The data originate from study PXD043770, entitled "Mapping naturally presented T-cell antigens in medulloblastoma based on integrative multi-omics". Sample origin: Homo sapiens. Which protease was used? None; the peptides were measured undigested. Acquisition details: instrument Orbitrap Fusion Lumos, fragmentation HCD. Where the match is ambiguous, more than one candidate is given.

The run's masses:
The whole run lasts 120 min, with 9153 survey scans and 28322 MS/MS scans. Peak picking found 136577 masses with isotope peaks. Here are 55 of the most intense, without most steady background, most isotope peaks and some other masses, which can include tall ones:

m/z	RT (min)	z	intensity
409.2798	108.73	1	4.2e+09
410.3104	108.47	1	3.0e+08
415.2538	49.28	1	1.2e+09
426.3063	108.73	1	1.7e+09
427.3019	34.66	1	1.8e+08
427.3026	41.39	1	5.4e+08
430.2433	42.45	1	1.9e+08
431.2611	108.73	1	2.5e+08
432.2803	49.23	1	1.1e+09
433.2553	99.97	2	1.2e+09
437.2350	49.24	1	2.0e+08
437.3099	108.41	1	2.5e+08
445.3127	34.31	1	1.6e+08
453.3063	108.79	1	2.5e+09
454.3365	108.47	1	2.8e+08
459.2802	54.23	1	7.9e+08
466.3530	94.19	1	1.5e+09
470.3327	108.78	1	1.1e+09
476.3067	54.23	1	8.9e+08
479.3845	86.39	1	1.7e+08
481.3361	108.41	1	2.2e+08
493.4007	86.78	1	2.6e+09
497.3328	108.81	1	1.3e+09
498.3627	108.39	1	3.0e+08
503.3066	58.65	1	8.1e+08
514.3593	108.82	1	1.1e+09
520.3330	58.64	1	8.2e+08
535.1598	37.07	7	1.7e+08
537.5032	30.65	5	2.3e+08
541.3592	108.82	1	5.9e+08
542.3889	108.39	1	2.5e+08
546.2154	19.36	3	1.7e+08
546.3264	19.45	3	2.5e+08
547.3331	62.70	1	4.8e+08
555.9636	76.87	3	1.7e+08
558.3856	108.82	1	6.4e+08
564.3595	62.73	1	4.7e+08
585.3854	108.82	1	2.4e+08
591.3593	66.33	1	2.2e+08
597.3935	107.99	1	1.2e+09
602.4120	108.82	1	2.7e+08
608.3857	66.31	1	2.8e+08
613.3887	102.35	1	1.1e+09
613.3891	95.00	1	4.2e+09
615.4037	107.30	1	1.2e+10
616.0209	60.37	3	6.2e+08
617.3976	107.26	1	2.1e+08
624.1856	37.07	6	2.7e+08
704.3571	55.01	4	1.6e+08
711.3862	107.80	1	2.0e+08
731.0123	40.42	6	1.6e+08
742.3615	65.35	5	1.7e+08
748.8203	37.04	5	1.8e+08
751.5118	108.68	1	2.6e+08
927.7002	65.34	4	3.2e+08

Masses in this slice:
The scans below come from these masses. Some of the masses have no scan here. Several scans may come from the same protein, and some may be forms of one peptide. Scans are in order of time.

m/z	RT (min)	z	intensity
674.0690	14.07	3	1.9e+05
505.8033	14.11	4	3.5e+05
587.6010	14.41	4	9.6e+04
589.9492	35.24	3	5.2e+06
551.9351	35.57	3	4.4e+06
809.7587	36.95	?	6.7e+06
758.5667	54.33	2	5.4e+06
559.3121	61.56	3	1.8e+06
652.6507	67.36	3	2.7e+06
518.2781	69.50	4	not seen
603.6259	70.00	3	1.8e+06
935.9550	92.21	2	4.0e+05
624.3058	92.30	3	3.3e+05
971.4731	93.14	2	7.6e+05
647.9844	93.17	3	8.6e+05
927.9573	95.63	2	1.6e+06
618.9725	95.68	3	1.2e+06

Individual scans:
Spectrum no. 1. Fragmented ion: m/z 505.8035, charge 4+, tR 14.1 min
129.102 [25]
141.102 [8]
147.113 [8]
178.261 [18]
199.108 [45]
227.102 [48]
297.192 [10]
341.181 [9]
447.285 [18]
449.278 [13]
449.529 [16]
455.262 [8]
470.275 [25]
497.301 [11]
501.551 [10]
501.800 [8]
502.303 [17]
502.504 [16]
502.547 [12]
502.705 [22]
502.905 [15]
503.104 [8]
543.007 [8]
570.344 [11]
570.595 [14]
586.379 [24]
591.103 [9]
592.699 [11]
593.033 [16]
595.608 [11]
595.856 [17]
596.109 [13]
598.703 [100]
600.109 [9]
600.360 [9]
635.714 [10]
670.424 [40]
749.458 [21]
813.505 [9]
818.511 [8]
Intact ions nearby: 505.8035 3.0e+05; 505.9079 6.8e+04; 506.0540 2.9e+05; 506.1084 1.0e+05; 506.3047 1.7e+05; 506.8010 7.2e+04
Peak identities: 147.113 (y1), 818.511 (y8), 586.379 (y11(2+)), 670.424 (y13(2+)), 447.285 (y13(3+)), 749.458 (y15(2+)), 813.505 (y16(2+)), 598.703 (y18(3+)), 449.278 (y18(4+)), 227.102 (b2), 341.181 (b7(2+)), 129.102 (y1-H2O), 199.108 (a2), 501.551 (precursor-NH3(4+)), 297.192 (int. PAK), 455.262 (int. PAKSA), 449.529 (y18(4+) iso1), 501.800 (precursor-NH3(4+) iso1)
Proposed sequence: PEPAKSAPAPKKGSKKAVTK
Confidence: 0.90
Alternatives: nothing close
Source protein: Histone H2B type 1-C/E/F/G/I (H2BC4, P62807) (or a close relative)

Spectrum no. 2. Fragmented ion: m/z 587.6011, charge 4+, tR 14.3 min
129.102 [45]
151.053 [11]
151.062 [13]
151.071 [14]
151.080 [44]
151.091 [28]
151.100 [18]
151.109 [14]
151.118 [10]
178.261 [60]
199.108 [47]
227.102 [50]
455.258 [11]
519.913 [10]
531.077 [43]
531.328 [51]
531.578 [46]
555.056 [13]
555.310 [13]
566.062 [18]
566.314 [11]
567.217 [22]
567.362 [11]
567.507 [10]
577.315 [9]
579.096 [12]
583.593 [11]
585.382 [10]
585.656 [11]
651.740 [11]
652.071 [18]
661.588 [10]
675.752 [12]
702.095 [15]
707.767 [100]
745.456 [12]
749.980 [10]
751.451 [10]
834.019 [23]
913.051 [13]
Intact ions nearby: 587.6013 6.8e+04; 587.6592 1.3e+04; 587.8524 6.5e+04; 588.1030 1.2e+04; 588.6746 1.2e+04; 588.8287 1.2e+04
Relative to scan 1, this peptide measures about 327.19 Da heavier. The peaks in common include scan 1's b2. Shifted by that mass, divided by the ion's charge: that scan's y11(2+) to 749.980 (y14(2+) here), y13(2+) to 834.019 (y16(2+) here), y15(2+) to 913.051 (y18(2+) here), y18(3+) to 707.767 (y21(3+) here), y18(4+) to 531.077 (y21(4+) here).
Peak identities: 745.456 (y7), 749.980 (y14(2+)), 834.019 (y16(2+)), 913.051 (y18(2+)), 651.740 (y19(3+)), 707.767 (y21(3+)), 531.077 (y21(4+)), 227.102 (b2), 129.102 (y1-H2O), 199.108 (a2), 455.258 (int. PAKSA), 531.328 (y21(4+) iso1), 531.578 (y21(4+) iso2), 652.071 (y19(3+) iso1)
Proposed sequence: PEPAKSAPAPKKGSKKAVTKAQK
Confidence: 0.90
Alternatives: nothing close
Source protein: Histone H2B type 1-C/E/F/G/I (H2BC4, P62807) (or a close relative)

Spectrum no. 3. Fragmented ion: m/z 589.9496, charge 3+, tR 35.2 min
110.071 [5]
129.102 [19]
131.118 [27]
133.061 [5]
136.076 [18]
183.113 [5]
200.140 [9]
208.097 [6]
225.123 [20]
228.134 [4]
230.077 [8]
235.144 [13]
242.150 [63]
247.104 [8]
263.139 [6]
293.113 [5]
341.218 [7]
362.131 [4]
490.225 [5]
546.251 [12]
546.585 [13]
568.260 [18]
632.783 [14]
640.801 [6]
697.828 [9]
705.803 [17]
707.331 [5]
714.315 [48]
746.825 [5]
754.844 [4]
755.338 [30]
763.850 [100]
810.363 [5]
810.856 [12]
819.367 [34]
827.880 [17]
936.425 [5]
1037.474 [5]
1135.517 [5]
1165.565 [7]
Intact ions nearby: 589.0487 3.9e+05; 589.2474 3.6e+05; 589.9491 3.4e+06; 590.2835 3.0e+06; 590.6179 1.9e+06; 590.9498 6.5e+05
Peak identities: 133.061 (y1), 247.104 (y2), 362.131 (y3), 490.225 (y4), 1135.517 (y10), 568.260 (y10(2+)), 632.783 (y11(2+)), 714.315 (y12(2+)), 763.850 (y13(2+)), 827.880 (y14(2+)), 242.150 (b2), 341.218 (b3), 230.077 (y2-NH3), 705.803 (y12-NH3(2+)), 754.844 (y13-H2O(2+)), 755.338 (y13-NH3(2+)), 819.367 (y14-NH3(2+)), 225.123 (b2-NH3), 200.140 (int. QV-CO), 228.134 (int. QV), 235.144 (int. VY-CO), 263.139 (int. VY), 293.113 (int. YE), 136.076 (immonium Y)
Proposed sequence: IQVYEGERAMTKDNN
Confidence: 0.99
Alternatives: nothing close
Source protein: Heat shock 70 kDa protein 1-like (HSPA1L, P34931) (or a close relative)

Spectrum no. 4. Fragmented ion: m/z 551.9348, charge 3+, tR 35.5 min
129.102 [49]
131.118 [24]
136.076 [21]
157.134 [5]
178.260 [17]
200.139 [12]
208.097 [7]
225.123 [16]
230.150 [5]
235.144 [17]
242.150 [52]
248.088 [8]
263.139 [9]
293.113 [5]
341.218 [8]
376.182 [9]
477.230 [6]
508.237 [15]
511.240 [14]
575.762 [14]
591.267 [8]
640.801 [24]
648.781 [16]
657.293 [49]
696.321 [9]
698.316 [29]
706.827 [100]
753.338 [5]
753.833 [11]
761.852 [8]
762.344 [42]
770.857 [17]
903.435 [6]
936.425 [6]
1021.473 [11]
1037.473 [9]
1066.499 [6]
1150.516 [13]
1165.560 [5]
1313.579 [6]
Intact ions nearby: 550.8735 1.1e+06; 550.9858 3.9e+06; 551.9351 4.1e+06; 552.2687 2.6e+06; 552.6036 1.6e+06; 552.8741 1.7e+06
Compared with scan 3, this peptide measures about 114.04 Da lighter. Recurring here: scan 3's b2 and b3. Moved by the same mass, divided by the ion's charge: scan 3's y3 to 248.088 (y2 here), y4 to 376.182 (y3 here), y10 to 1021.473 (y9 here), y10(2+) to 511.240 (y9(2+) here), y11(2+) to 575.762 (y10(2+) here).
Peak identities: 248.088 (y2), 376.182 (y3), 477.230 (y4), 1021.473 (y9), 511.240 (y9(2+)), 1150.516 (y10), 575.762 (y10(2+)), 1313.579 (y11), 657.293 (y11(2+)), 706.827 (y12(2+)), 770.857 (y13(2+)), 242.150 (b2), 341.218 (b3), 648.781 (y11-NH3(2+)), 698.316 (y12-NH3(2+)), 761.852 (y13-H2O(2+)), 762.344 (y13-NH3(2+)), 225.123 (b2-NH3), 230.150 (int. TK), 235.144 (int. VY-CO), 263.139 (int. VY), 293.113 (int. YE), 136.076 (immonium Y)
Proposed sequence: IQVYEGERAMTKDN
Confidence: 0.99
Alternatives: nothing close
Source protein: Heat shock 70 kDa protein 1-like (HSPA1L, P34931) (or a close relative)

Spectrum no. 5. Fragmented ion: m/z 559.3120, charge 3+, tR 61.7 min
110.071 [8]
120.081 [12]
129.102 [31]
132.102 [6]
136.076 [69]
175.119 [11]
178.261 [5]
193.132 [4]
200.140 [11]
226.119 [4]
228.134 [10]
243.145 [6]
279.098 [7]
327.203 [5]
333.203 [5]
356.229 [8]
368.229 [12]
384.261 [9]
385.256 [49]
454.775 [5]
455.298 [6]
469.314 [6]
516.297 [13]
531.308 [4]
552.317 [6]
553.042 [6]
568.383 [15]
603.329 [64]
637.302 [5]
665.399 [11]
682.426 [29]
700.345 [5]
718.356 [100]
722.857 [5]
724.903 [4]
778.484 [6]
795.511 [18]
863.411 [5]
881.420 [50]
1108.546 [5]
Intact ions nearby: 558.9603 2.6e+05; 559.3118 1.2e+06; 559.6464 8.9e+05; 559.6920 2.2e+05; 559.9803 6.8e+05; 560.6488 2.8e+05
Peak identities: 175.119 (y1), 385.256 (y3), 193.132 (y3(2+)), 516.297 (y4), 603.329 (y5), 718.356 (y6), 881.420 (y7), 1108.546 (y9), 724.903 (y12(2+)), 228.134 (b2), 356.229 (b3), 469.314 (b4), 568.383 (b5), 682.426 (b6), 795.511 (b7), 368.229 (y3-NH3), 700.345 (y6-H2O), 863.411 (y7-H2O), 665.399 (b6-NH3), 333.203 (b6-NH3(2+)), 778.484 (b7-NH3), 200.140 (a2), 243.145 (int. NK), 279.098 (int. YD), 327.203 (int. LVN), 455.298 (int. NKLV), 136.076 (immonium Y)
Proposed sequence: INKLVNIYDSMPLR
Confidence: 0.99
Alternatives: nothing close
Source protein: Exostosin-like 2 (EXTL2, Q9UBQ6)

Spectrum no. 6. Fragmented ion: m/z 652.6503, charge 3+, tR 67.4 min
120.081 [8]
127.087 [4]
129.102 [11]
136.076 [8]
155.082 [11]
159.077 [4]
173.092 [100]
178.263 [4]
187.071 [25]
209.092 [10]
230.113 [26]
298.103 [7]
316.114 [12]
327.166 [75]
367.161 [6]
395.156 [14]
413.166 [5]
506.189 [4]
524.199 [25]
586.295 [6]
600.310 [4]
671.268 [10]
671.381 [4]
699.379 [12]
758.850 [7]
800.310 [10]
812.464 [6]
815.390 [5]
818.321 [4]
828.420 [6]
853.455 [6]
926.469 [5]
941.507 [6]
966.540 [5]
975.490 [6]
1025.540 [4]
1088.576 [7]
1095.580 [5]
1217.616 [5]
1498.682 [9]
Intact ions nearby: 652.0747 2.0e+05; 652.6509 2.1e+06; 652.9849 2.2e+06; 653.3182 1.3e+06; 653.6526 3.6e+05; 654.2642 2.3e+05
Peak identities: 173.092 (y2), 230.113 (y3), 327.166 (y4), 926.469 (y9), 1025.540 (y10), 413.166 (b4), 818.321 (b7), 758.850 (b13(2+)), 815.390 (b14(2+)), 155.082 (y2-H2O), 209.092 (b2-H2O), 395.156 (b4-H2O), 524.199 (b5-H2O), 671.268 (b6-H2O), 800.310 (b7-H2O), 1498.682 (b13-H2O), 159.077 (int. GE-CO), 187.071 (int. GE), 298.103 (int. GEE-H2O), 316.114 (int. GEE), 120.081 (immonium F)
Proposed sequence: EPGEEFEIVDRSQLPGPG
Confidence: 0.90
Alternatives: nothing close
Source protein: RUN and FYVE domain-containing protein 1 (RUFY1, Q96T51)

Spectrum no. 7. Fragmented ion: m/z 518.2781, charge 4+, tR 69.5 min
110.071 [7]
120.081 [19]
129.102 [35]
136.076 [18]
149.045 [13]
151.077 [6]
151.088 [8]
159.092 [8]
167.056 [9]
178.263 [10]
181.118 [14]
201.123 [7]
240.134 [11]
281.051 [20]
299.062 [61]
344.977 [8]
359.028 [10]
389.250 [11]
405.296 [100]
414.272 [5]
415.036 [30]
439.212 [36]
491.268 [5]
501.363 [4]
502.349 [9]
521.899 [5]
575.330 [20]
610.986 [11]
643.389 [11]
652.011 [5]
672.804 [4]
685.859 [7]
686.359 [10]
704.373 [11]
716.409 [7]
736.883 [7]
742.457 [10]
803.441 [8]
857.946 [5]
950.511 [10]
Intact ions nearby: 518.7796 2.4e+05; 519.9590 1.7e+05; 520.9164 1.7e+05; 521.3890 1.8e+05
Peak identities: 389.250 (y3), 575.330 (y4), 704.373 (y5), 803.441 (y6), 950.511 (y7), 685.859 (y10(2+)), 686.359 (y5-H2O), 201.123 (a2), 120.081 (immonium F), 136.076 (immonium Y), 159.092 (immonium W)
Proposed sequence: VEKELTYEKFVEWTRL
Confidence: 0.90
Alternatives: nothing close
Source protein: Serpin B6 (SERPINB6, P35237)

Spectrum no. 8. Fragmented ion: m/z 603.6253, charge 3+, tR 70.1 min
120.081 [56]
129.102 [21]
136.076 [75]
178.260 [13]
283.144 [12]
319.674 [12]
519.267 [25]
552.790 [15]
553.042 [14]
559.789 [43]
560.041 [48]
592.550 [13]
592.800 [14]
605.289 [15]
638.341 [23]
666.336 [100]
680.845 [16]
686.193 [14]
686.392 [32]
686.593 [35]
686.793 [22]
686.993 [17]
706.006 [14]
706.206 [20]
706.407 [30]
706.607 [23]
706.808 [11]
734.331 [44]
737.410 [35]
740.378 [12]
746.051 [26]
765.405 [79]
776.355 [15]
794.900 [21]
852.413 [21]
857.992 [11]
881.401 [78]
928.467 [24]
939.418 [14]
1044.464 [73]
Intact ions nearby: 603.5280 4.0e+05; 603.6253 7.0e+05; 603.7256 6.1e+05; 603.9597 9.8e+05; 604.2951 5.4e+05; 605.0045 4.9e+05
Peak identities: 605.289 (y5), 734.331 (y6), 881.401 (y7), 1044.464 (y8), 519.267 (b5), 666.336 (b6), 765.405 (b7), 928.467 (b8), 680.845 (b11(2+)), 794.900 (b13(2+)), 852.413 (b14(2+)), 638.341 (a6), 737.410 (a7), 120.081 (immonium F), 136.076 (immonium Y)
Proposed sequence: SRGFAFVYFERIDDS
Confidence: 0.99
Alternatives: nothing close
Source protein: Transformer-2 protein homolog alpha (TRA2A, Q13595)

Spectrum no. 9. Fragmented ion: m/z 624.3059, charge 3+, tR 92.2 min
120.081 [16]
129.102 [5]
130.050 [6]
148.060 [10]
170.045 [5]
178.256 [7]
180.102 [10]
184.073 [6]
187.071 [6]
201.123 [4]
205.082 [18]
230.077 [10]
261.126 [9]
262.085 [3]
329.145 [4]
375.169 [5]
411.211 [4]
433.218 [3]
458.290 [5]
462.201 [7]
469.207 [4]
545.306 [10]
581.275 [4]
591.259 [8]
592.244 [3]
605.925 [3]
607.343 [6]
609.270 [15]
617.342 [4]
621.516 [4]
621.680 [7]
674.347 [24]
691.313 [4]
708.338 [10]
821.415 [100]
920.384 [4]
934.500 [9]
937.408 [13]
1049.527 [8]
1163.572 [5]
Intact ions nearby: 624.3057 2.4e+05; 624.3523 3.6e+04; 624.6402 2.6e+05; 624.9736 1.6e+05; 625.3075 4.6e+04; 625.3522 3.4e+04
Peak identities: 148.060 (y1), 205.082 (y2), 545.306 (y5), 674.347 (y6), 821.415 (y7), 411.211 (y7(2+)), 934.500 (y8), 1049.527 (y9), 1163.572 (y10), 261.126 (b2), 375.169 (b3), 462.201 (b4), 609.270 (b5), 708.338 (b6), 937.408 (b8), 130.050 (y1-H2O), 187.071 (y2-H2O), 591.259 (b5-H2O), 592.244 (b5-NH3), 691.313 (b6-NH3), 920.384 (b8-NH3), 581.275 (a5), 230.077 (int. ND), 262.085 (int. M[+15.9949]N), 329.145 (int. VND), 433.218 (int. FER), 120.081 (immonium F)
Proposed sequence: IM[+15.9949]NSFVNDIFERIAGE
Confidence: 0.99
Alternatives: nothing close
Source protein: Histone H2B type 1-C/E/F/G/I (H2BC4, P62807) (or a close relative)

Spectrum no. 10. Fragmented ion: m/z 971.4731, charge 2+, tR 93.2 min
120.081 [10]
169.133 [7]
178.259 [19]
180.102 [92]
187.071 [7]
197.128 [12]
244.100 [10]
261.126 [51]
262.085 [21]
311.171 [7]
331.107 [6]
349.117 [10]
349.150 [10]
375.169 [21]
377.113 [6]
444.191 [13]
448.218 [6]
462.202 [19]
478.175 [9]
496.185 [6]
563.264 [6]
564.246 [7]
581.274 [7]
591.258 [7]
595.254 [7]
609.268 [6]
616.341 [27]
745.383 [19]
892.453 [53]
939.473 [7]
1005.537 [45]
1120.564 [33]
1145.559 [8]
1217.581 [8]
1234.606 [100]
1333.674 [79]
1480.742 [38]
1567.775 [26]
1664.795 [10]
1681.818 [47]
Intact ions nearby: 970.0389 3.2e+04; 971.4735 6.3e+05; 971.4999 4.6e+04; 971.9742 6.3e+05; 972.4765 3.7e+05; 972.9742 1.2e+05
Relative to scan 9, the neutral mass is about 71.04 Da heavier. Shared peaks include that scan's b2, b3, b4 and b5. Moved by the same mass: scan 9's y5 to 616.341 (y6 here), y6 to 745.383 (y7 here), y7 to 892.453 (y8 here), y8 to 1005.537 (y9 here), y9 to 1120.564 (y10 here).
Peak identities: 616.341 (y6), 745.383 (y7), 892.453 (y8), 1005.537 (y9), 1120.564 (y10), 1234.606 (y11), 1333.674 (y12), 1480.742 (y13), 1567.775 (y14), 1681.818 (y15), 261.126 (b2), 375.169 (b3), 462.202 (b4), 609.268 (b5), 1217.581 (y11-NH3), 1664.795 (y15-NH3), 197.128 (b2-CH4SO), 311.171 (b3-CH4SO), 444.191 (b4-H2O), 591.258 (b5-H2O), 581.274 (a5), 939.473 (precursor-CH4SO(2+)), 187.071 (int. GE), 262.085 (int. M[+15.9949]N), 331.107 (int. M[+15.9949]NS-H2O), 349.117 (int. M[+15.9949]NS), 349.150 (int. NSF), 448.218 (int. NSFV), 496.185 (int. M[+15.9949]NSF), 120.081 (immonium F)
Proposed sequence: IM[+15.9949]NSFVNDIFERIAGEA
Confidence: 0.99
Alternatives: nothing close
Source protein: Histone H2B type 1-C/E/F/G/I (H2BC4, P62807) (or a close relative)

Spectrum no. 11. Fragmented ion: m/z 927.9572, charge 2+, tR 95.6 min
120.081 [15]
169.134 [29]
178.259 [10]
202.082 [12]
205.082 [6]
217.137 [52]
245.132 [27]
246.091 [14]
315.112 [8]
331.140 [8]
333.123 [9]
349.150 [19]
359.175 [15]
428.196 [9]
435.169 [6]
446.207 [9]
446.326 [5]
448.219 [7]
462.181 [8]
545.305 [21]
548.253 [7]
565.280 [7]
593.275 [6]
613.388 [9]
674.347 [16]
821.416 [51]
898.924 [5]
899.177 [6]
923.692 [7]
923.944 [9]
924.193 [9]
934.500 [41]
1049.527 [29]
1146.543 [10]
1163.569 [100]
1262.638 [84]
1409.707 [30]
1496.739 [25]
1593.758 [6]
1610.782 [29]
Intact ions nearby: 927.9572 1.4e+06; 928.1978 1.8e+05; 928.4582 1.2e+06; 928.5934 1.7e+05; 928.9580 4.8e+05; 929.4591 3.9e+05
Compared with scan 9, this peptide measures about 16.00 Da lighter. Shared peaks include scan 9's y2, y5, y6, y7, y8, y9 and y10. Shifted by that mass: scan 9's b2 to 245.132, b3 to 359.175, b4 to 446.207, b5 to 593.275.
Peak identities: 205.082 (y2), 545.305 (y5), 674.347 (y6), 821.416 (y7), 934.500 (y8), 1049.527 (y9), 1163.569 (y10), 1262.638 (y11), 1409.707 (y12), 1496.739 (y13), 1610.782 (y14), 245.132 (b2), 359.175 (b3), 446.207 (b4), 593.275 (b5), 1146.543 (y10-NH3), 1593.758 (y14-NH3), 428.196 (b4-H2O), 217.137 (a2), 565.280 (a5), 202.082 (int. NS), 246.091 (int. MN), 315.112 (int. MNS-H2O), 331.140 (int. NSF-H2O), 333.123 (int. MNS), 349.150 (int. NSF), 448.219 (int. NSFV), 120.081 (immonium F)
Proposed sequence: IMNSFVNDIFERIAGE
Confidence: 0.99
Alternatives: nothing close
Source protein: Histone H2B type 1-C/E/F/G/I (H2BC4, P62807) (or a close relative)

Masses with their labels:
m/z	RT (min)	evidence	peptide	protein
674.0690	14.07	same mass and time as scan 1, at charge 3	PEPAKSAPAPKKGSKKAVTK	H2BC4 (or a close relative)
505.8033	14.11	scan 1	PEPAKSAPAPKKGSKKAVTK	H2BC4 (or a close relative)
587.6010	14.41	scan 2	PEPAKSAPAPKKGSKKAVTKAQK	H2BC4 (or a close relative)
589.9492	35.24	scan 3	IQVYEGERAMTKDNN	HSPA1L (or a close relative)
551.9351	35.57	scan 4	IQVYEGERAMTKDN	HSPA1L (or a close relative)
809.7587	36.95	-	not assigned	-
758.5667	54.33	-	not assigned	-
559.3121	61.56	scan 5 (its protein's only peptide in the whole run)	INKLVNIYDSMPLR	EXTL2 (rests on one peptide)
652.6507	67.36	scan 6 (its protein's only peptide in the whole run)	EPGEEFEIVDRSQLPGPG	RUFY1 (rests on one peptide)
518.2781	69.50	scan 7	VEKELTYEKFVEWTRL	SERPINB6
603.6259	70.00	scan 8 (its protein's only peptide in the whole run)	SRGFAFVYFERIDDS	TRA2A (rests on one peptide)
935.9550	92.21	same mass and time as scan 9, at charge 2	IM[+15.9949]NSFVNDIFERIAGE	H2BC4 (or a close relative)
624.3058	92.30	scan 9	IM[+15.9949]NSFVNDIFERIAGE	H2BC4 (or a close relative)
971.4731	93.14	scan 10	IM[+15.9949]NSFVNDIFERIAGEA	H2BC4 (or a close relative)
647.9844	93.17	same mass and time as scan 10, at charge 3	IM[+15.9949]NSFVNDIFERIAGEA	H2BC4 (or a close relative)
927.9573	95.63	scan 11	IMNSFVNDIFERIAGE	H2BC4 (or a close relative)
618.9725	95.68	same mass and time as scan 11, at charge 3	IMNSFVNDIFERIAGE	H2BC4 (or a close relative)

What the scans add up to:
- Scans 1, 2, 9, 10 and 11: 4 peptides of Histone H2B type 1-C/E/F/G/I (H2BC4, P62807). These scans cover residues 2-24 and 62-78 of its 126 residues. Each could also come from a close relative.
- Scans 3 and 4: 2 peptides of Heat shock 70 kDa protein 1-like (HSPA1L, P34931). These scans cover residues 442-456 of its 641 residues. Each could also come from a close relative.